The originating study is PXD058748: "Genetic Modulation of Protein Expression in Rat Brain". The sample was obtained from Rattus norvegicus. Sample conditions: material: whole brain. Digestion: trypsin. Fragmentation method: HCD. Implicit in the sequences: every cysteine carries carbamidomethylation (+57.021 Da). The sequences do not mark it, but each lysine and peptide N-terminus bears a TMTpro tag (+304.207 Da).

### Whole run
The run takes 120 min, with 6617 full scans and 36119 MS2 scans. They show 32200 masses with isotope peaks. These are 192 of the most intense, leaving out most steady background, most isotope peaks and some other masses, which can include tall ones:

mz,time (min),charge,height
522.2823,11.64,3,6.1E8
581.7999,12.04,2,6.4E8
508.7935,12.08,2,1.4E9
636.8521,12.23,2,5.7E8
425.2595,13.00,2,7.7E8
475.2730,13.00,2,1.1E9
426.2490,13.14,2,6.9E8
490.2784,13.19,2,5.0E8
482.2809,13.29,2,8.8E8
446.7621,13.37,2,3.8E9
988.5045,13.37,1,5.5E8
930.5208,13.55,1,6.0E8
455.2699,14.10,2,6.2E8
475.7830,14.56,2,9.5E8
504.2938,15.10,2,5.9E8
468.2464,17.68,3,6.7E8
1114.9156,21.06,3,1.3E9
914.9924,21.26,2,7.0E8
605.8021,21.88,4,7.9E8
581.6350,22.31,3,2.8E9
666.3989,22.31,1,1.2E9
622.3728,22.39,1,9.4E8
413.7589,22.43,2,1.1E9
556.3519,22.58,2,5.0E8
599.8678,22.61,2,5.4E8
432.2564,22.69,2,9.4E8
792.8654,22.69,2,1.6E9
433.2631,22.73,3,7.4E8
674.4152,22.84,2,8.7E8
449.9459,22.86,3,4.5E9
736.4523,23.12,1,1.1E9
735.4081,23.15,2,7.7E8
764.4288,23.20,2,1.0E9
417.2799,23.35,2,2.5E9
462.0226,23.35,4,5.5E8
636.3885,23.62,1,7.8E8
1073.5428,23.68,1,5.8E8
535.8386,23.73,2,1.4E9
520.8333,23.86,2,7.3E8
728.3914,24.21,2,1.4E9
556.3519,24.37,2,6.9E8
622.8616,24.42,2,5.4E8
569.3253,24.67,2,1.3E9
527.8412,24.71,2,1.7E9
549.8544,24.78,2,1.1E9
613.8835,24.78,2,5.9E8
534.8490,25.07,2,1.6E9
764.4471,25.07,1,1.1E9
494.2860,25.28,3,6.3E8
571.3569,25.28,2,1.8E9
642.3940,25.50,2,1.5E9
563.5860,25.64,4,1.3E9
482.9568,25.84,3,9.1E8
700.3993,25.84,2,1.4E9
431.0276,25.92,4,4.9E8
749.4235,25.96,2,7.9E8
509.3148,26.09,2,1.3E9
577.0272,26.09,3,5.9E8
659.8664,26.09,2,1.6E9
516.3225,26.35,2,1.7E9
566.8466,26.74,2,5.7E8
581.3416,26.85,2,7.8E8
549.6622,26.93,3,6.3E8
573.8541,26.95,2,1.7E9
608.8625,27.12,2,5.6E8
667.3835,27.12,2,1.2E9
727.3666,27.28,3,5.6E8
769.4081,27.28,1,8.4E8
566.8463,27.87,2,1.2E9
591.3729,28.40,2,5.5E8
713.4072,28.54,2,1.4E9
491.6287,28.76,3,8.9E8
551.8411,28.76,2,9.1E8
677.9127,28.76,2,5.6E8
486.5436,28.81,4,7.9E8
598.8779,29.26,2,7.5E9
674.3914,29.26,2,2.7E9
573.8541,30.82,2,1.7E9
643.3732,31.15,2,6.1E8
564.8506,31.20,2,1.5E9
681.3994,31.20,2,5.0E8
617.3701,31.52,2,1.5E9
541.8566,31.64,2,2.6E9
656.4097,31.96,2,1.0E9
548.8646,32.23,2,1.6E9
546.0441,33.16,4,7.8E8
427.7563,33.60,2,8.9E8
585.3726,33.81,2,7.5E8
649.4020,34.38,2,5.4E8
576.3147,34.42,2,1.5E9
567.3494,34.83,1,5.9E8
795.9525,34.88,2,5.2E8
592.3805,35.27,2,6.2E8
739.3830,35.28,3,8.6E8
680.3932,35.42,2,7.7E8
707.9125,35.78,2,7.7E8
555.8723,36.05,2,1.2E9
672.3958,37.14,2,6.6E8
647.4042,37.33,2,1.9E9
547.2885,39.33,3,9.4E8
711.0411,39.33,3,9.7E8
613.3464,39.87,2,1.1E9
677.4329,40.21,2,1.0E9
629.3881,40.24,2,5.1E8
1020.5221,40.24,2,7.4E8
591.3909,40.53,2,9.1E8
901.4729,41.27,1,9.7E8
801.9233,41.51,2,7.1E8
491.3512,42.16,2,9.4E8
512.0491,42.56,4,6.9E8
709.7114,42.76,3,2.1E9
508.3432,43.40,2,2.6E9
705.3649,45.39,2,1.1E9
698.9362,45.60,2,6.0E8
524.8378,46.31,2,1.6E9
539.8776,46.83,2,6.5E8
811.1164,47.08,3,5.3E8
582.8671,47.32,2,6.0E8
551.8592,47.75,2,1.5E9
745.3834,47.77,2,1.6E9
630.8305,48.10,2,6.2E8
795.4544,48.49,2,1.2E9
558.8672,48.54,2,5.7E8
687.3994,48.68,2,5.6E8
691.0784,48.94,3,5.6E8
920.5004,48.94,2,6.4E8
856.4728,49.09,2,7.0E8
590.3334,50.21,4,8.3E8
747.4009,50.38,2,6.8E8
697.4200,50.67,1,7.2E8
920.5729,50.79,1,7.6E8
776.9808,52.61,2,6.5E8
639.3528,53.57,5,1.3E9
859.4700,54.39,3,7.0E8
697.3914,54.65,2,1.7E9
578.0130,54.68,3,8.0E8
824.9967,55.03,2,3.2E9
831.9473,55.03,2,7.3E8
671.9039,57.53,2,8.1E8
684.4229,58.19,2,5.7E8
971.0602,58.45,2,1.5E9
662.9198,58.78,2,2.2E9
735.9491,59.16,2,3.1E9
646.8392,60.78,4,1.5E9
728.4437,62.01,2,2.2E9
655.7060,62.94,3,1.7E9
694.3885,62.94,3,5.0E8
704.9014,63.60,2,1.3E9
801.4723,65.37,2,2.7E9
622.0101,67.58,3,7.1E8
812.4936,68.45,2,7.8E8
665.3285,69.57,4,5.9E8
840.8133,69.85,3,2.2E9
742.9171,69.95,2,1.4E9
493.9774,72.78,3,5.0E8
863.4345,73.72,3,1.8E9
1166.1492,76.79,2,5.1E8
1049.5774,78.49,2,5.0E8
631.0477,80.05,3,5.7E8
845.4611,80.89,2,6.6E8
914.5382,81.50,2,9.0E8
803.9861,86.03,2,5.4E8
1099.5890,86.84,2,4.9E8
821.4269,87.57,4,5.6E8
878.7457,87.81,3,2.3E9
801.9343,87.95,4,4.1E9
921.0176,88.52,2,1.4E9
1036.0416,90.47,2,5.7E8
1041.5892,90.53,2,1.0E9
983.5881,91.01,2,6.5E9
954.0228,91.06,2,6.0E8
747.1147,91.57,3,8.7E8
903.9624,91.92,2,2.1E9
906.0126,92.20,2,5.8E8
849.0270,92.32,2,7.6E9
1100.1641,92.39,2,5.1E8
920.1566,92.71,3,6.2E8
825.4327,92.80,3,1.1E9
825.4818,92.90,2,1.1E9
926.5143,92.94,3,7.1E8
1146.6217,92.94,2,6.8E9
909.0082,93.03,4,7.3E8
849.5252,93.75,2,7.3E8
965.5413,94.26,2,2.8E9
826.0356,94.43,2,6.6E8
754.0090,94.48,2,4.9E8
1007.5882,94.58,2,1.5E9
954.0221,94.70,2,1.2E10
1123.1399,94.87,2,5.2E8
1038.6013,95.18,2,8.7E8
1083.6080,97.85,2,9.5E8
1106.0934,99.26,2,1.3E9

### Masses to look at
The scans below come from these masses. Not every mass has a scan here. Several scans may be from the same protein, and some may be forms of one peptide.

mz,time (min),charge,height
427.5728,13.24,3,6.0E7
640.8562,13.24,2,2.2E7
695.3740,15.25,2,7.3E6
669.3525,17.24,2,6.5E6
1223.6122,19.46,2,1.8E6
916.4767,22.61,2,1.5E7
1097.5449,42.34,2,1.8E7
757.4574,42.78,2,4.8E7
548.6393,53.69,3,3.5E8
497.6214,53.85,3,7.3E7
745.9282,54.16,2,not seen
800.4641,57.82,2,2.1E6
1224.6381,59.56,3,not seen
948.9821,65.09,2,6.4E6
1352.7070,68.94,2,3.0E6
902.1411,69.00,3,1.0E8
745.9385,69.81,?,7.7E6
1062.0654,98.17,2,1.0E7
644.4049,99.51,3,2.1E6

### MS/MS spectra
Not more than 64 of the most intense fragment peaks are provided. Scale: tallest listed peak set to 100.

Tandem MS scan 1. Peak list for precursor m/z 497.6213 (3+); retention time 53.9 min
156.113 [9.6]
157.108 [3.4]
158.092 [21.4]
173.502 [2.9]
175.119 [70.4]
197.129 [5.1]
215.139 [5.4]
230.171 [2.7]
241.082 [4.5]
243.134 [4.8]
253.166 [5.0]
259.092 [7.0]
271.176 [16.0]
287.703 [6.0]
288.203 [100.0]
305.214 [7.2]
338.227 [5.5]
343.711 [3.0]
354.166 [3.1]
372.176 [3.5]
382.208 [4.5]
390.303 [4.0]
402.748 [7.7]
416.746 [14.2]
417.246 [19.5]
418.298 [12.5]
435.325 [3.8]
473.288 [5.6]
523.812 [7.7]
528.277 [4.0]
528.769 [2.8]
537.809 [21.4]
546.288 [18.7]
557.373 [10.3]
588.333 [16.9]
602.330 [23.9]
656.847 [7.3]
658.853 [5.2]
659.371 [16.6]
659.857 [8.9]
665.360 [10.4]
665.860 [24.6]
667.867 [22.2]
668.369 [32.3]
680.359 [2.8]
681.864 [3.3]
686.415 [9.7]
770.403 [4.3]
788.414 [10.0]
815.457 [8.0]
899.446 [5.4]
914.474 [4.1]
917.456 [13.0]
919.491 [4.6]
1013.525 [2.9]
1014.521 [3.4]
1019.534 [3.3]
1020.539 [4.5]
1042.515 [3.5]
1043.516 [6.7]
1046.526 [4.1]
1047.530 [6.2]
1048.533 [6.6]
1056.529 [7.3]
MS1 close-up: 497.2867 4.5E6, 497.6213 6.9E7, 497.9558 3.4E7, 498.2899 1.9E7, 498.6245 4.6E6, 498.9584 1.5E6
Sequences that fit:
1. LREEIEELR (confident)
Marked peaks: 288.203: y2, 175.119: y1, 602.330: b7^2, 158.092: y1-NH3, 537.809: b6^2, 417.246: y3, 546.288: y4, 659.371: y5, 271.176: y2-NH3, 416.746: b4^2, 917.456: y7, 418.298: b1, 557.373: b2-NH3, 788.414: y6, 686.415: b3-NH3, 815.457: b4-NH3, 1056.529: y8-NH3, 305.214: tag ion, 259.092: internal-EE, 287.703: b2^2, 473.288: b5^2, 215.139: internal-EI-CO, 899.446: y7-H2O, 243.134: internal-EI, 241.082: internal-EE-H2O, 770.403: y6-H2O, 390.303: a1, 528.277: y4-H2O, 372.176: internal-EEI, 157.108: y1-H2O, 354.166: internal-EEI-H2O, 343.711: b3-NH3^2, 528.769: y8-NH3^2

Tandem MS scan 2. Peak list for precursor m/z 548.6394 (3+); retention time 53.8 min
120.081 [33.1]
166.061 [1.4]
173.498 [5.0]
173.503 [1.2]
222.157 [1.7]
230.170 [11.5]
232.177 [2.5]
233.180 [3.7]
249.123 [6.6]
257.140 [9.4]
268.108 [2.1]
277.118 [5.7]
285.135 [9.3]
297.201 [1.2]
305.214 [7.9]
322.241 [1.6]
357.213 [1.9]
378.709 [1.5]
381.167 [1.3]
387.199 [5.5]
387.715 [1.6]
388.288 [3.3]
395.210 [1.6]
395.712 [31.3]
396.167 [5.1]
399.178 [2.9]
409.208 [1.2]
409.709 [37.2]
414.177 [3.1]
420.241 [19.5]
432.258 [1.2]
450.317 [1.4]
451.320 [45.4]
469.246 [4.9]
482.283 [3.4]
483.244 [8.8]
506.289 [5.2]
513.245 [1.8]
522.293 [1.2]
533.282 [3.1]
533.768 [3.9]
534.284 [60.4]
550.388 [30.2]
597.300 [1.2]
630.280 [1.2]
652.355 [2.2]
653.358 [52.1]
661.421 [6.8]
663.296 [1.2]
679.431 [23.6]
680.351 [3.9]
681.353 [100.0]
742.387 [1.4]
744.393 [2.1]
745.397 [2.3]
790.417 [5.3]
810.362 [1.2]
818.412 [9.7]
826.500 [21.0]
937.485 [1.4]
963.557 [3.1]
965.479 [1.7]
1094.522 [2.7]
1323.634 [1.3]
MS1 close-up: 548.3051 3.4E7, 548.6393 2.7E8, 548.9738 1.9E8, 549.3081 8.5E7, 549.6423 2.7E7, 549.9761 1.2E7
Sequences that fit:
1. DNFHFEVK (confident)
Marked peaks: 681.353: b3, 534.284: b2, 653.358: a3, 451.320: y1, 409.709: b4^2, 120.081: imm. F, 550.388: y2, 679.431: y3, 826.500: y4, 420.241: b1, 818.412: b4, 257.140: internal-FH-CO, 285.135: internal-FH, 483.244: b5^2, 305.214: tag ion, 661.421: y3-H2O, 249.123: internal-FE-CO, 277.118: internal-FE, 790.417: a4, 506.289: a2, 396.167: internal-HFE-H2O, 482.283: y5^2, 963.557: y5, 414.177: internal-HFE, 399.178: internal-NFH, 1094.522: b6, 513.245: internal-HFEV, 965.479: b5, 937.485: a5, 597.300: b7^2

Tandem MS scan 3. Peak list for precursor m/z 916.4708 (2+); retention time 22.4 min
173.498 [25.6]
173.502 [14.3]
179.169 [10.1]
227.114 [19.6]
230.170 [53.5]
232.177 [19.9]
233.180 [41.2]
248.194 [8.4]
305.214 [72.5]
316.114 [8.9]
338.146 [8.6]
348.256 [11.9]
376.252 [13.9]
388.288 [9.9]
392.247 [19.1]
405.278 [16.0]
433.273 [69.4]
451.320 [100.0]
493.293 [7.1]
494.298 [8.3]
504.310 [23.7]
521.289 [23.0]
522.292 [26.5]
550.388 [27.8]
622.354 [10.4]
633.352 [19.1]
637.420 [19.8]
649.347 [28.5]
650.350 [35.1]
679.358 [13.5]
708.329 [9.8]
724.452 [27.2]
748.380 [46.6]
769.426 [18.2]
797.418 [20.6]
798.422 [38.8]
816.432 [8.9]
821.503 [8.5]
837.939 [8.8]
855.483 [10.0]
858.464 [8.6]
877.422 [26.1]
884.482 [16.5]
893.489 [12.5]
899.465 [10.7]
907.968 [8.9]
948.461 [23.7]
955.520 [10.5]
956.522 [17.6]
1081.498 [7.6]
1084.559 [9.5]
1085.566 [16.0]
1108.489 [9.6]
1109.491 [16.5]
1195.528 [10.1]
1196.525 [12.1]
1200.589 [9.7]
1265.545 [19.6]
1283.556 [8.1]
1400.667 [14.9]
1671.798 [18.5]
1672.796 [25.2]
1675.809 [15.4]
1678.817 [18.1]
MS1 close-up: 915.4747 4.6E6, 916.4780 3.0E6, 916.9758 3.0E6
Sequences that fit:
1. QAEDEACSSVK (confident)
Marked peaks: 451.320: y1, 305.214: tag ion, 433.273: b1, 748.380: b4, 550.388: y2, 724.452: y4, 877.422: b5, 948.461: b6, 504.310: b2, 637.420: y3, 633.352: b3, 884.482: y5, 405.278: a1, 1196.525: b8 isotope, 955.520: y6, 1195.528: b8, 1108.489: b7, 1084.559: y7, 316.114: internal-AED

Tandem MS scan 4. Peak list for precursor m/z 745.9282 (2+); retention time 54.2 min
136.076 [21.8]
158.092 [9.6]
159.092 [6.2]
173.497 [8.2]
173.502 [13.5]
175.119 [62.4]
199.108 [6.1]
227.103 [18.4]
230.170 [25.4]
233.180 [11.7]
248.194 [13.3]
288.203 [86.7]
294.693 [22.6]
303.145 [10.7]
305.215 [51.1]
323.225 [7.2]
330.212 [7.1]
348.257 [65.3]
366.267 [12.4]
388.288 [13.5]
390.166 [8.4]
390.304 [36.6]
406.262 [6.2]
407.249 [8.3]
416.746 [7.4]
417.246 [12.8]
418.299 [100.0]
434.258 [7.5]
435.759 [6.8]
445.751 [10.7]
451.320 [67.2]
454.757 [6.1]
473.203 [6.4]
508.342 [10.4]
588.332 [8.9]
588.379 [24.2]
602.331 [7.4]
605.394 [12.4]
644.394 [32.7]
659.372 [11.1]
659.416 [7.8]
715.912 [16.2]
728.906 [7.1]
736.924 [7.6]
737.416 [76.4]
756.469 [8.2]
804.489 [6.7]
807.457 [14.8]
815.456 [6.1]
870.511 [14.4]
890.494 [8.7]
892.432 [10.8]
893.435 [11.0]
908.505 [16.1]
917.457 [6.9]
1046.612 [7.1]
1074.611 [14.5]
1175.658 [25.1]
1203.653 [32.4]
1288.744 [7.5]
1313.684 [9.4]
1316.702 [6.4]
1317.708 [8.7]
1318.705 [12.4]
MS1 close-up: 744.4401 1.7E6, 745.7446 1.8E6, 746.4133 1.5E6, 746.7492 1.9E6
Same neutral mass as scan 1, at another charge and at about the same time. Recurring here: that scan's b1, b4^2, b7^2, y1, y2, y3, y5 and y7.
Sequences that fit:
1. LREEIEELR (confident)
Marked peaks: 418.299: b1, 288.203: y2, 737.416: prec-NH3^2, 175.119: y1, 305.215: tag ion, 390.304: a1, 1203.653: b7, 1175.658: a7, 1074.611: b6, 417.246: y3, 659.372: y5, 158.092: y1-NH3, 736.924: prec-H2O^2, 602.331: b7^2, 416.746: b4^2, 1046.612: a6, 917.457: y7, 815.456: b4-NH3

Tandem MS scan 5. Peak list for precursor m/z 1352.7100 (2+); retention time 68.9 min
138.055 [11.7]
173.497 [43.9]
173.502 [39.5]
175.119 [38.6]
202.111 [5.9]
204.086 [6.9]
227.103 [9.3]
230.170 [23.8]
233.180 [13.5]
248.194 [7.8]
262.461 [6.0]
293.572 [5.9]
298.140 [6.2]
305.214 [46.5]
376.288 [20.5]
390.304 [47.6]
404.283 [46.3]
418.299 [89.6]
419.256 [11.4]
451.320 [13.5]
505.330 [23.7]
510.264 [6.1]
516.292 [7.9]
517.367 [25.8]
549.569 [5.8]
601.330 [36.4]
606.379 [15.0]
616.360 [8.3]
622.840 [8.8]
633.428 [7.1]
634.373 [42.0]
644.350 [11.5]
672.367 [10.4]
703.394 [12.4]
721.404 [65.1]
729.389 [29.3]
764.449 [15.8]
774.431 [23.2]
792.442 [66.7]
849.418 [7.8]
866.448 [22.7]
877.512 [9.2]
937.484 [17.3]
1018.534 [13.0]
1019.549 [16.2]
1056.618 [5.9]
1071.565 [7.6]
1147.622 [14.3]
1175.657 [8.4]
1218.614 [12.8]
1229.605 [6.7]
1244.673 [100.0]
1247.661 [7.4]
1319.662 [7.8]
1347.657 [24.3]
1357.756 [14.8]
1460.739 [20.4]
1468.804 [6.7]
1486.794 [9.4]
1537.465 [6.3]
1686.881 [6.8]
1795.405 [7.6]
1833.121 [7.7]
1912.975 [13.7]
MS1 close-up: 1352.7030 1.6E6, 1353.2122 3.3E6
Sequences that fit:
1. ISESAPEAEELPPIAHGAPITDR (confident)
Marked peaks: 1244.673: y12, 418.299: b1, 792.442: b5, 721.404: b4, 390.304: a1, 305.214: tag ion, 634.373: b3, 175.119: y1, 601.330: y5, 729.389: y7, 1347.657: b10, 505.330: b2, 774.431: b5-H2O, 866.448: y8, 1460.739: b11, 937.484: y9, 764.449: a5, 606.379: a3, 1357.756: y13, 1147.622: y11, 1912.975: y18, 1018.534: b7, 1218.614: b9, 703.394: b4-H2O, 672.367: y6, 1486.794: y14, 227.103: internal-PE, 622.840: y12^2, 616.360: b3-H2O, 516.292: internal-PPIAH, 849.418: y8-NH3, 1319.662: a10, 1071.565: b8-H2O, 1686.881: y16, 298.140: internal-APE

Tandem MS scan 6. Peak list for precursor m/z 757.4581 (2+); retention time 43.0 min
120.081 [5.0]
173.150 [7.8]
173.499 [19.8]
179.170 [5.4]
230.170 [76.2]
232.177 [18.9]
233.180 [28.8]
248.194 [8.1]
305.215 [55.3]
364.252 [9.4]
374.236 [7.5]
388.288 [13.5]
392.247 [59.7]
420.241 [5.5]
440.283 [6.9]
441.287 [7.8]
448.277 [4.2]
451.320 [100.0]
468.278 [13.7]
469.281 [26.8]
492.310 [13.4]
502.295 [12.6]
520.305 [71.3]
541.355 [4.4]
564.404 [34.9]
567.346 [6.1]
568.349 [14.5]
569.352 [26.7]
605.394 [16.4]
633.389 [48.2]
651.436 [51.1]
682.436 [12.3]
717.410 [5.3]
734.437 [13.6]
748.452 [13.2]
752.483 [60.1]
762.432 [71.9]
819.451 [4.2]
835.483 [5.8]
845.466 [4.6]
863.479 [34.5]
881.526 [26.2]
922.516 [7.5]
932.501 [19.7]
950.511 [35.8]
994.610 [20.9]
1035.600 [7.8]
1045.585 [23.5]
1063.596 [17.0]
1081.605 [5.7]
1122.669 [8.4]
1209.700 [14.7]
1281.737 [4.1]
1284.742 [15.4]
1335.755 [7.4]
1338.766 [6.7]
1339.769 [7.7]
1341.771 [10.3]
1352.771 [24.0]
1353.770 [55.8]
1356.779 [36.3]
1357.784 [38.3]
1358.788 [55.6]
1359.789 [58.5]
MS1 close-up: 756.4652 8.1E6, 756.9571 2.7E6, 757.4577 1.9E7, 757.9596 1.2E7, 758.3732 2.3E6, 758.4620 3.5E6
Sequences that fit:
1. SQLETSLK (confident)
Marked peaks: 451.320: y1, 762.432: b4, 520.305: b2, 752.483: y4, 392.247: b1, 305.215: tag ion, 651.436: y3, 633.389: b3, 950.511: b6, 564.404: y2, 863.479: b5, 881.526: y5, 1045.585: b7-H2O, 994.610: y6, 932.501: b6-H2O, 1063.596: b7, 605.394: a3, 734.437: a4, 492.310: a2, 748.452: prec-H2O^2, 502.295: b2-H2O, 364.252: a1, 1122.669: y7, 1035.600: a7, 922.516: a6, 835.483: a5, 845.466: b5-H2O

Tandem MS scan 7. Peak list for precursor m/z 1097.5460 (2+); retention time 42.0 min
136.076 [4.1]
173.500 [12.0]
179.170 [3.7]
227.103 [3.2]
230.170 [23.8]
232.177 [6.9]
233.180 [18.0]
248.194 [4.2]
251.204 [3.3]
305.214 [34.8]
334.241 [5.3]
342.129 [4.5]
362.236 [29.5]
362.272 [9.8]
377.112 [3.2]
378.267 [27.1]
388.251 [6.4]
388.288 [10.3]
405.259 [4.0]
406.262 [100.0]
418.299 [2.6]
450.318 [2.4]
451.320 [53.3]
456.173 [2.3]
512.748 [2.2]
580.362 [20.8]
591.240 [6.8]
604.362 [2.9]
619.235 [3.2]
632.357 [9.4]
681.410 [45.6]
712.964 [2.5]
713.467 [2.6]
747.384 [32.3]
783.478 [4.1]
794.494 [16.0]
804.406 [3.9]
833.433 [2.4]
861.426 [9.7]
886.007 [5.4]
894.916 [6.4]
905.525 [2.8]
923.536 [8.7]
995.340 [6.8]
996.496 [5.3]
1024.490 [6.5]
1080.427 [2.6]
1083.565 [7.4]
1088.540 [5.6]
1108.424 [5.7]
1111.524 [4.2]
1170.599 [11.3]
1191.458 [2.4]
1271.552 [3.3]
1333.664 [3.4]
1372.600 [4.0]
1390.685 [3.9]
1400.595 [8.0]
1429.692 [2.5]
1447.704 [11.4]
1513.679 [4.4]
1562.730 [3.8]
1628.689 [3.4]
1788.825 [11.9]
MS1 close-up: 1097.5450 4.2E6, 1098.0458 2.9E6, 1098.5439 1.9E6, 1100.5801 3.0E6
Sequences that fit:
1. TPEDGGYSCEITEK (confident)
Marked peaks: 406.262: b1, 451.320: y1, 681.410: y3, 305.214: tag ion, 747.384: b4, 378.267: a1, 580.362: y2, 794.494: y4, 1788.825: y13, 1447.704: y10, 1170.599: y7, 861.426: b6, 632.357: b3, 923.536: y5, 1400.595: b10, 1083.565: y6, 1024.490: b7, 894.916: y13^2, 1088.540: prec-H2O^2, 996.496: a7, 342.129: internal-PED, 1513.679: b11, 1111.524: b8, 136.076: imm. Y, 1372.600: a10, 804.406: b5, 1390.685: y9, 1562.730: y11, 1333.664: y8, 1271.552: b9, 227.103: internal-PE, 619.235: internal-PEDGGY, 377.112: internal-SCE, 604.362: a3, 905.525: y5-H2O, 1429.692: y10-H2O, 833.433: a6, 456.173: internal-PEDGG

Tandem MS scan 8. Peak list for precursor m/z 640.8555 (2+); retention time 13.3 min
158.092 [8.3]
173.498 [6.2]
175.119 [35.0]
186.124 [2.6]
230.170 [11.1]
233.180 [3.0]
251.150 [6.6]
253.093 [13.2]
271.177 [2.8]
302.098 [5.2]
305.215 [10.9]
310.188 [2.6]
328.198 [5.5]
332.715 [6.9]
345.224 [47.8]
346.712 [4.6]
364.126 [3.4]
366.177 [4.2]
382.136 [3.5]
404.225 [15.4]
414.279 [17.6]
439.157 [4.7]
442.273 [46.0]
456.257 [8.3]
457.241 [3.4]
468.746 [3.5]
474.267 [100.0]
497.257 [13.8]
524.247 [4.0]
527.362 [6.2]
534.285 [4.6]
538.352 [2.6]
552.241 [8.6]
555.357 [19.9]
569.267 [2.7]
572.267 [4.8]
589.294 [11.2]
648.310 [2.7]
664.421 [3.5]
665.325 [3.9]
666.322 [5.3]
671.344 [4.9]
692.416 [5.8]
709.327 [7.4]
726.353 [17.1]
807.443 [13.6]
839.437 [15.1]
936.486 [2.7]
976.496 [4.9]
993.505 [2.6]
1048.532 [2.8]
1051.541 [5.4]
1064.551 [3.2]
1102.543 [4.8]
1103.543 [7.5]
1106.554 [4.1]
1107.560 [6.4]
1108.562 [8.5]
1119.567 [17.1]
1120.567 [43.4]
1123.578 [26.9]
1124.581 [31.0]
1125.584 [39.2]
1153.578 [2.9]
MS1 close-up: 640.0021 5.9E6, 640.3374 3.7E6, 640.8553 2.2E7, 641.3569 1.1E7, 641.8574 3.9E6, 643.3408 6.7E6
Sequences that fit:
1. HIHDEGLR (confident)
Marked peaks: 474.267: y4, 345.224: y3, 442.273: b1, 175.119: y1, 555.357: b2, 414.279: a1, 726.353: y6, 404.225: b4^2, 839.437: y7, 497.257: b6^2, 807.443: b4, 253.093: internal-HD, 589.294: y5, 305.215: tag ion, 456.257: y4-H2O, 158.092: y1-NH3, 709.327: y6-NH3, 251.150: internal-IH, 527.362: a2, 692.416: b3, 328.198: y3-NH3, 302.098: internal-DEG, 572.267: y5-NH3, 439.157: internal-HDEG, 366.177: internal-IHD, 468.746: b5^2, 664.421: a3, 382.136: internal-HDE, 457.241: y4-NH3, 364.126: internal-HDE-H2O, 271.177: y2-NH3, 936.486: b5, 993.505: b6

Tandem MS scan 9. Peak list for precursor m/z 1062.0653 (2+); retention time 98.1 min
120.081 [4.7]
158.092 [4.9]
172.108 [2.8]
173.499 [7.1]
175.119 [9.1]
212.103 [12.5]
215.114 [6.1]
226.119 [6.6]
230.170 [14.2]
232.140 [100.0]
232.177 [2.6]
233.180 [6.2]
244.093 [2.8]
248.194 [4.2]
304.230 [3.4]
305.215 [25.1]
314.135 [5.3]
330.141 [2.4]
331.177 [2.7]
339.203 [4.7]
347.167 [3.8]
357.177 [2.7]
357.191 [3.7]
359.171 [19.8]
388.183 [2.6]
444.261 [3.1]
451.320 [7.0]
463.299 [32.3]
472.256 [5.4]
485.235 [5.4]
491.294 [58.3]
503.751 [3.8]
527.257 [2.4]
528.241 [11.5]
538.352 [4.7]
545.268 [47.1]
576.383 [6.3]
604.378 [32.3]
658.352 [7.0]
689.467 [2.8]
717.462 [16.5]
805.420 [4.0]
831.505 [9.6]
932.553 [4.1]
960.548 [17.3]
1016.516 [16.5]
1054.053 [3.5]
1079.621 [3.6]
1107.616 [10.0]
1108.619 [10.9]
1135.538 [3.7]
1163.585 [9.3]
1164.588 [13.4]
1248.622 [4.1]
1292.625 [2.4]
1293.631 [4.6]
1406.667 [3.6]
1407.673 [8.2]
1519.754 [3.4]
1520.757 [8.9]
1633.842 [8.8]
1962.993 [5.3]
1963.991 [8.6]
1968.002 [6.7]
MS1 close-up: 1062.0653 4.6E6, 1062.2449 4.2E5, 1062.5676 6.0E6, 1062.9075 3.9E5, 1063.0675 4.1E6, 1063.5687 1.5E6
Sequences that fit:
1. WLLNEFPNFIPTDGR (confident)
Marked peaks: 232.140: y2, 491.294: b1, 545.268: y5, 463.299: a1, 604.378: b2, 305.215: tag ion, 359.171: internal-FPN, 960.548: b5, 1016.516: y9, 717.462: b3, 212.103: internal-PN, 528.241: y5-NH3, 1108.619: b6 isotope, 1107.616: b6, 831.505: b4, 1163.585: y10, 175.119: y1, 658.352: y6, 576.383: a2, 215.114: y2-NH3, 472.256: internal-PNFI, 314.135: internal-PTD, 158.092: y1-NH3, 120.081: imm. F, 932.553: a5, 805.420: y7, 347.167: y3, 1079.621: a6, 1406.667: y12, 1519.754: y13, 244.093: internal-NE, 689.467: a3, 357.177: internal-LNE, 1292.625: y11, 330.141: y3-NH3, 527.257: y5-H2O

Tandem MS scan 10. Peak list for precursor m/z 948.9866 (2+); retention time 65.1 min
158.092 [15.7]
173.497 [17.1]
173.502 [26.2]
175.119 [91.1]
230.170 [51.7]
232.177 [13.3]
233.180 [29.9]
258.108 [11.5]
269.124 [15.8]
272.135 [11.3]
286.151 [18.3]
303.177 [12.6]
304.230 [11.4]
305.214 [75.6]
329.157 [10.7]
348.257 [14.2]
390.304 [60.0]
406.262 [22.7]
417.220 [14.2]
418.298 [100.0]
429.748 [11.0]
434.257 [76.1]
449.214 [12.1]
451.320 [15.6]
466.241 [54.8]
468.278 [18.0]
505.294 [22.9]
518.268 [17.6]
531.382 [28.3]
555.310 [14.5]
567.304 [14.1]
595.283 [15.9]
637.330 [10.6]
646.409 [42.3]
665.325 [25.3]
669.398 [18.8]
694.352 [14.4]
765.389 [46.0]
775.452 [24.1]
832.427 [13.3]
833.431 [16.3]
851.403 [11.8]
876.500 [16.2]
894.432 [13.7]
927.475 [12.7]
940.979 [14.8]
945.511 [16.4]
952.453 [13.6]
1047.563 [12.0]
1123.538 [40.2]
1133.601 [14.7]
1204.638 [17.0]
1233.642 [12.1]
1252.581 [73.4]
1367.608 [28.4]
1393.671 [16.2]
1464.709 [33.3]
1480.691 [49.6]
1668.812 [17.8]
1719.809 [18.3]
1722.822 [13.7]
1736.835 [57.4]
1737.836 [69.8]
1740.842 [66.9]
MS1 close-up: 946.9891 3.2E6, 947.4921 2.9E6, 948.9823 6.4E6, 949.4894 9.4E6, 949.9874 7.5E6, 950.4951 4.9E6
Sequences that fit:
1. EACWTISNITAGNR (probable)
Marked peaks: 175.119: y1, 434.257: b1, 305.214: tag ion, 665.325: b3, 505.294: b2, 406.262: a1, 518.268: y5, 945.511: y9, 158.092: y1-NH3, 417.220: y4, 952.453: b5, 832.427: y8, 851.403: b4, 272.135: y2-NH3, 329.157: y3-NH3, 637.330: a3
Probably co-isolated: ILDETQEAVEYQR, 2+, precursor 949.49. Ions: 303.177: y2, 466.241: y3, 531.382: b2, 595.283: y4, 646.409: b3, 694.352: y5, 765.389: y6, 775.452: b4, 876.500: b5, 894.432: y7, 1123.538: y9, 1133.601: b7, 1204.638: b8, 1252.581: y10, 1367.608: y11, 1480.691: y12

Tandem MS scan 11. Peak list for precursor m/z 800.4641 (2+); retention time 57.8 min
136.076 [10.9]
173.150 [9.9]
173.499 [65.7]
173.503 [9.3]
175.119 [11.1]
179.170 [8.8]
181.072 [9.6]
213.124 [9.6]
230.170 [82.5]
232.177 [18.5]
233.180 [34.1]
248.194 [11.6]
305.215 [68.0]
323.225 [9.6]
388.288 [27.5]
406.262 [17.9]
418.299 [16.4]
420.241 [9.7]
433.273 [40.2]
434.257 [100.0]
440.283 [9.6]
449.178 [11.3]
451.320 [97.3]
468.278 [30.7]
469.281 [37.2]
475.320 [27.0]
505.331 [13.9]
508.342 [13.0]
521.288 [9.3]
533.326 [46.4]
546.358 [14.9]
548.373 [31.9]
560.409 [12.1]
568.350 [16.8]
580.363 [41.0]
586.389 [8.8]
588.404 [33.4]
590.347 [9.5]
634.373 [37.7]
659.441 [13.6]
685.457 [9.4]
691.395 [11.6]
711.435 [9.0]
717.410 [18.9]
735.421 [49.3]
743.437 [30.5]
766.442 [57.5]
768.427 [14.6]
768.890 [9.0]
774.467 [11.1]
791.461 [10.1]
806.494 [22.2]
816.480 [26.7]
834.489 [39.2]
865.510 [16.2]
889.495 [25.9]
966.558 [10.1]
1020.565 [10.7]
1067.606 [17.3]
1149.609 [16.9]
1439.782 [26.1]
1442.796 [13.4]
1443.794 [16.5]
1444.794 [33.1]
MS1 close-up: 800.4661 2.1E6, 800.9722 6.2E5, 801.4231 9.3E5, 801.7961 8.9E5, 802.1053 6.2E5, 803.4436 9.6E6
Sequences that fit:
1. EVTTVWEK (confident)
Marked peaks: 434.257: b1, 451.320: y1, 305.215: tag ion, 766.442: y3, 735.421: b4, 533.326: b2, 580.363: y2, 834.489: b5, 634.373: b3, 816.480: b5-H2O, 806.494: a5, 717.410: b4-H2O, 406.262: a1, 1067.606: y6, 1149.609: b7, 865.510: y4, 505.331: a2, 1020.565: b6, 966.558: y5, 791.461: prec-H2O^2

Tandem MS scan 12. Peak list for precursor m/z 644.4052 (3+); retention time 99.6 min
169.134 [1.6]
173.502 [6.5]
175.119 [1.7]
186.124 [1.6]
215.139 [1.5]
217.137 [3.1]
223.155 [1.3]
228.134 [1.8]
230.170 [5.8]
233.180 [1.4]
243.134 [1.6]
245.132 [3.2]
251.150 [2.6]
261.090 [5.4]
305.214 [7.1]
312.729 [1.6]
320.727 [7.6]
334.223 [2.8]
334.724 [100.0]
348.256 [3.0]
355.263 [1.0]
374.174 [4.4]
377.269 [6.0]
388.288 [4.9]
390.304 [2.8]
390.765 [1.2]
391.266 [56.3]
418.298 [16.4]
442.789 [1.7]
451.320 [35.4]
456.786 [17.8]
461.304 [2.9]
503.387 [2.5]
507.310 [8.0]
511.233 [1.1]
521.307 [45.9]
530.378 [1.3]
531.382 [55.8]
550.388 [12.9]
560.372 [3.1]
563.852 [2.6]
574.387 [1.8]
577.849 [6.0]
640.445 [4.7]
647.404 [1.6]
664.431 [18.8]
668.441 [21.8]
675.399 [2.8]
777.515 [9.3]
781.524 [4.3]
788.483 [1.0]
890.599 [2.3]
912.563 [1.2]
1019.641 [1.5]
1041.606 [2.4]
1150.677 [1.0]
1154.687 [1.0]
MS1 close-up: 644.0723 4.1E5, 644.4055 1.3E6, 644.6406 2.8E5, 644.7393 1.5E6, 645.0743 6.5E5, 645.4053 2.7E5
Sequences that fit:
1. LLHLMEILNVK (confident)
Marked peaks: 334.724: b3^2, 391.266: b4^2, 531.382: b2, 521.307: b6^2, 451.320: y1, 668.441: b3, 664.431: y3, 456.786: b5^2, 418.298: b1, 550.388: y2, 777.515: y4, 305.214: tag ion, 577.849: b7^2, 261.090: internal-ME, 640.445: a3, 374.174: internal-LME, 781.524: b4, 245.132: internal-LM, 217.137: internal-LM-CO, 390.304: a1, 251.150: internal-LH, 503.387: a2, 1041.606: b6, 890.599: y5, 228.134: internal-LN, 647.404: y3-NH3, 243.134: internal-EI, 215.139: internal-EI-CO, 1019.641: y6, 223.155: internal-LH-CO, 912.563: b5, 511.233: internal-HLME, 1154.687: b7, 1150.677: y7

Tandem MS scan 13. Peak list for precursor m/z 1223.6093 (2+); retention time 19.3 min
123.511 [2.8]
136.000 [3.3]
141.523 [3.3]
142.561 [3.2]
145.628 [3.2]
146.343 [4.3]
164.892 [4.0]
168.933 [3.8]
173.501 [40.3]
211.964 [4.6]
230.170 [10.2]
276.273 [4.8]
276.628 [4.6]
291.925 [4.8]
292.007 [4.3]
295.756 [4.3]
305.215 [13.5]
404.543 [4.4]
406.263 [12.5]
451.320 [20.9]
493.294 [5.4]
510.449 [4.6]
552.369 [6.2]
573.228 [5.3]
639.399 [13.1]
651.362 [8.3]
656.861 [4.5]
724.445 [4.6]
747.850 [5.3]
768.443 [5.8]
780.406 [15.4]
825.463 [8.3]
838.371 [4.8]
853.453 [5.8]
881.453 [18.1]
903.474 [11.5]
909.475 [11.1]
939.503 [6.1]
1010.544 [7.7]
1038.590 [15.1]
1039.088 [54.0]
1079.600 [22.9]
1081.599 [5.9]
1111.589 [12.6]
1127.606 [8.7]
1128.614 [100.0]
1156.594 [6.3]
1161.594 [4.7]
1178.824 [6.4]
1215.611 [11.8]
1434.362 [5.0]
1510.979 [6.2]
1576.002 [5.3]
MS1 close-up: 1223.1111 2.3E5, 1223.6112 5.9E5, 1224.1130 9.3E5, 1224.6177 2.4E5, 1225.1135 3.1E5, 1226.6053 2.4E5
Sequences that fit:
1. TSGTETPSANGEAGGGESTK (confident)
Marked peaks: 451.320: y1, 881.453: b6, 780.406: b5, 305.215: tag ion, 639.399: y3, 406.263: b1, 825.463: y5, 651.362: b4, 1010.544: y8, 552.369: y2, 939.503: y7, 853.453: a6, 768.443: y4, 493.294: b2

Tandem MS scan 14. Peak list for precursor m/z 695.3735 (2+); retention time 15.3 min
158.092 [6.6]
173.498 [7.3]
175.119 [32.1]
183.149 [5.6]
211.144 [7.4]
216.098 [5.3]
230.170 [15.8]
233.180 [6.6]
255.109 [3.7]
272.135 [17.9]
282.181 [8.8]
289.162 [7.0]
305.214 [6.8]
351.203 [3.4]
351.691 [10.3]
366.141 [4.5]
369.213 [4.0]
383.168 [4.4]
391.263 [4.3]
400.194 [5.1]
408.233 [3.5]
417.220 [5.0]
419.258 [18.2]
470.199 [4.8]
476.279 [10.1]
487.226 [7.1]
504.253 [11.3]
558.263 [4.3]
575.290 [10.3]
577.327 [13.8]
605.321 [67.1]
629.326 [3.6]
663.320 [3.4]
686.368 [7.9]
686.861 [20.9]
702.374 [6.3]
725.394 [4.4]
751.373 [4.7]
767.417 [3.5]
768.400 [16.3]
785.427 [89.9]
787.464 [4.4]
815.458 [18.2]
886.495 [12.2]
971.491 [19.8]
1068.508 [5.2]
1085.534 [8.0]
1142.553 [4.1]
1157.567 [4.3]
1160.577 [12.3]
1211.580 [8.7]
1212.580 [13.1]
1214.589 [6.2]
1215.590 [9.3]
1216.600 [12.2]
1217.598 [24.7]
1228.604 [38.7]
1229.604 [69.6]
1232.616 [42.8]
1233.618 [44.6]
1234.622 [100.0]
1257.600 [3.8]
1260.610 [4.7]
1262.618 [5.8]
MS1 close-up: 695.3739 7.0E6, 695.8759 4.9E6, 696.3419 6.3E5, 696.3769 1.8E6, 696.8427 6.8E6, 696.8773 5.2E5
Sequences that fit:
1. NGEPLASQNR (confident)
Marked peaks: 785.427: y7, 605.321: b3, 175.119: y1, 686.861: prec-NH3^2, 971.491: y9, 419.258: b1, 815.458: b5, 272.135: y2-NH3, 768.400: y7-NH3, 577.327: a3, 886.495: b6, 504.253: y4, 575.290: y5, 476.279: b2, 282.181: internal-PLA, 686.368: prec-H2O^2, 211.144: internal-PL, 487.226: y4-NH3, 289.162: y2, 305.214: tag ion, 158.092: y1-NH3, 702.374: b4, 183.149: internal-PL-CO, 216.098: internal-SQ, 400.194: y3-NH3, 417.220: y3, 787.464: a5, 391.263: a1, 558.263: y5-NH3, 369.213: internal-PLAS, 767.417: y7-H2O

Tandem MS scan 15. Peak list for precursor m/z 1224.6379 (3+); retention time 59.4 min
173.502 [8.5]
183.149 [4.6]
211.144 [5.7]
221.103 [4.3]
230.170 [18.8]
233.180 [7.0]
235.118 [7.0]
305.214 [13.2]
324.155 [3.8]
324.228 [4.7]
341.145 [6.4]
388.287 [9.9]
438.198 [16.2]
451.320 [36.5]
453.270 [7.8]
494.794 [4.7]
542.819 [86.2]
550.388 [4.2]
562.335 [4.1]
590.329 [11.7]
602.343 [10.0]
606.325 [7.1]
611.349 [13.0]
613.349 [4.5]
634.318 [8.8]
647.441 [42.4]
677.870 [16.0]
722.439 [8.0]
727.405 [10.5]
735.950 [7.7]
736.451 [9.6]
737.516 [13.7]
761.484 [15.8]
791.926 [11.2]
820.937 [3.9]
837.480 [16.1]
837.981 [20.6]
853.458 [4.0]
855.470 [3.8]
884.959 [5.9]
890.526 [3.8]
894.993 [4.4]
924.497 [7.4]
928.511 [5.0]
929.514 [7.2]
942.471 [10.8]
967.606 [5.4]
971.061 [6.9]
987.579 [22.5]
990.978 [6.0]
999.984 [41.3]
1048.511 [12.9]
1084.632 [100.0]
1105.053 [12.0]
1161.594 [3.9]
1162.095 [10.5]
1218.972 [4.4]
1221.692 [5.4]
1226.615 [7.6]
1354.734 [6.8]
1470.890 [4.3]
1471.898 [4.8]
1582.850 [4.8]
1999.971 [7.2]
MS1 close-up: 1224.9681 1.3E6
Sequences that fit:
1. KTEEEEVEGEDDPILEHPPENPVK (confident)
Marked peaks: 1084.632: y7, 542.819: y7^2, 647.441: y3, 999.984: b12^2, 451.320: y1, 987.579: y6, 837.981: y12^2 isotope, 438.198: internal-PPEN, 837.480: y12^2, 677.870: b6^2, 761.484: y4, 737.516: b1, 305.214: tag ion, 611.349: y8^2, 1048.511: b13^2, 1105.053: b14^2, 590.329: internal-PILEH, 791.926: b8^2, 942.471: b11^2, 1162.095: b15^2 isotope, 727.405: b7^2, 602.343: y8-H2O^2, 634.318: internal-PPENPV, 453.270: internal-PILE, 235.118: internal-HP, 1354.734: b6, 341.145: internal-PEN, 990.978: b12-H2O^2, 884.959: b10^2, 211.144: internal-PI, 967.606: b3, 1221.692: y8, 1582.850: b8, 324.228: y3^2, 183.149: internal-PI-CO, 613.349: b5^2, 894.993: y13^2, 1218.972: prec-NH3^3, 550.388: y2, 1161.594: b15^2, 324.155: internal-PPE, 890.526: y5

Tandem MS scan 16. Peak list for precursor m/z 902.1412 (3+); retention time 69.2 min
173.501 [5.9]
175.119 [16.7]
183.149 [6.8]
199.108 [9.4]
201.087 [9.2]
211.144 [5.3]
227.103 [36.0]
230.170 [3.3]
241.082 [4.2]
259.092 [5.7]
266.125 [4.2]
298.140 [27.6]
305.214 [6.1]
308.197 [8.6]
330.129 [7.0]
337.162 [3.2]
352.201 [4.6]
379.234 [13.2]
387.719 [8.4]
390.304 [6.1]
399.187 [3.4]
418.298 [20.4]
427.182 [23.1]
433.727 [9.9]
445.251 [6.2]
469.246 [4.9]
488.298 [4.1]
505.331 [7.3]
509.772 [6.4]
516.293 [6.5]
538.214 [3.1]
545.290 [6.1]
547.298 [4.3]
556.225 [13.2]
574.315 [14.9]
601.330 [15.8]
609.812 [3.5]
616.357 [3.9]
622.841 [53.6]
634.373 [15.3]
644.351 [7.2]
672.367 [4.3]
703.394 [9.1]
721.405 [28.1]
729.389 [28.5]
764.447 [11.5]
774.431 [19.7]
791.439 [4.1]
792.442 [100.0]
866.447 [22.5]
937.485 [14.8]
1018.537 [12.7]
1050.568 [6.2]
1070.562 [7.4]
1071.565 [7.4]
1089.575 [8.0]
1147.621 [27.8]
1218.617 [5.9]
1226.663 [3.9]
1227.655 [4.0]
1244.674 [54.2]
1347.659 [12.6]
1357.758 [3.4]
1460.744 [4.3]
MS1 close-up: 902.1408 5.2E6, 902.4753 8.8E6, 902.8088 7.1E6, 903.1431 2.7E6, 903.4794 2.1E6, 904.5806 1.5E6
Same neutral mass as scan 5, at another charge and at about the same time. Recurring here: scan 5's y6, y7, y8, y9, y11, y12, y12^2 and y13.
Sequences that fit:
1. ISESAPEAEELPPIAHGAPITDR (confident)
Marked peaks: 792.442: b5, 1244.674: y12, 622.841: y12^2, 227.103: internal-PE, 729.389: y7, 721.405: b4, 1147.621: y11, 298.140: internal-APE, 427.182: internal-PEAE, 866.447: y8, 418.298: b1, 774.431: b5-H2O, 175.119: y1, 601.330: y5, 634.373: b3, 574.315: y11^2, 937.485: y9, 379.234: internal-PPIA, 556.225: internal-PEAEE, 1018.537: b7, 1347.659: b10, 764.447: a5, 433.727: y8^2, 199.108: internal-PE-CO, 201.087: internal-EA, 703.394: b4-H2O, 308.197: internal-LPP, 1089.575: b8, 1071.565: b8-H2O, 505.331: b2, 330.129: internal-EAE, 183.149: internal-LP-CO, 516.293: internal-PPIAH, 1050.568: y10, 305.214: tag ion, 390.304: a1, 1218.617: b9, 259.092: internal-EE, 211.144: internal-LP, 469.246: y9^2, 1460.744: b11, 547.298: internal-PIAHGA, 672.367: y6, 266.125: internal-AHG, 241.082: internal-EE-H2O, 1227.655: y12-NH3, 1226.663: y12-H2O, 616.357: b3-H2O, 1357.758: y13, 337.162: internal-AHGA

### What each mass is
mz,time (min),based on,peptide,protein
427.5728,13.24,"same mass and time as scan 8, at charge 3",HIHDEGLR,Cul2
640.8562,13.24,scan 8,HIHDEGLR,Cul2
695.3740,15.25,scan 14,NGEPLASQNR,Cntn2
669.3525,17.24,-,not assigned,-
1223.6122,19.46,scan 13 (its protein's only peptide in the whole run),TSGTETPSANGEAGGGESTK,Dnajb12 (rests on one peptide)
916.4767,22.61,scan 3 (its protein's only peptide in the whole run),QAEDEACSSVK,Miga1 (rests on one peptide)
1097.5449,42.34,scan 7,TPEDGGYSCEITEK,Map1b
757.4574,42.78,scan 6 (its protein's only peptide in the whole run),SQLETSLK,Akr7a2 (rests on one peptide)
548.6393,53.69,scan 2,DNFHFEVK,Nnt
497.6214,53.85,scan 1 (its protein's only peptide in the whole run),LREEIEELR,Uso1 (rests on one peptide)
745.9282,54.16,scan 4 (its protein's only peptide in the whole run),LREEIEELR,Uso1 (rests on one peptide)
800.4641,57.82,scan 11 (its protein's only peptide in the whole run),EVTTVWEK,Tbc1d1 (rests on one peptide)
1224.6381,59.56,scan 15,KTEEEEVEGEDDPILEHPPENPVK,Impact
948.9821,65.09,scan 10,EACWTISNITAGNR,Kpna1 (or a close relative)
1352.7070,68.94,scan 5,ISESAPEAEELPPIAHGAPITDR,Impact
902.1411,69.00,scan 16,ISESAPEAEELPPIAHGAPITDR,Impact
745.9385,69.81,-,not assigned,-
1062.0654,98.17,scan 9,WLLNEFPNFIPTDGR,Cntn2
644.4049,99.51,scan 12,LLHLMEILNVK,Impact

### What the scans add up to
- Scans 5, 12, 15 and 16: 3 peptides of Protein IMPACT (Impact, Q5GFD9). These scans cover residues 129-152, 158-180 and 246-256 of its 317 residues.
- Scans 9 and 14: 2 peptides of Contactin-2 (Cntn2, P22063). These scans cover residues 170-184 and 365-374 of its 1040 residues.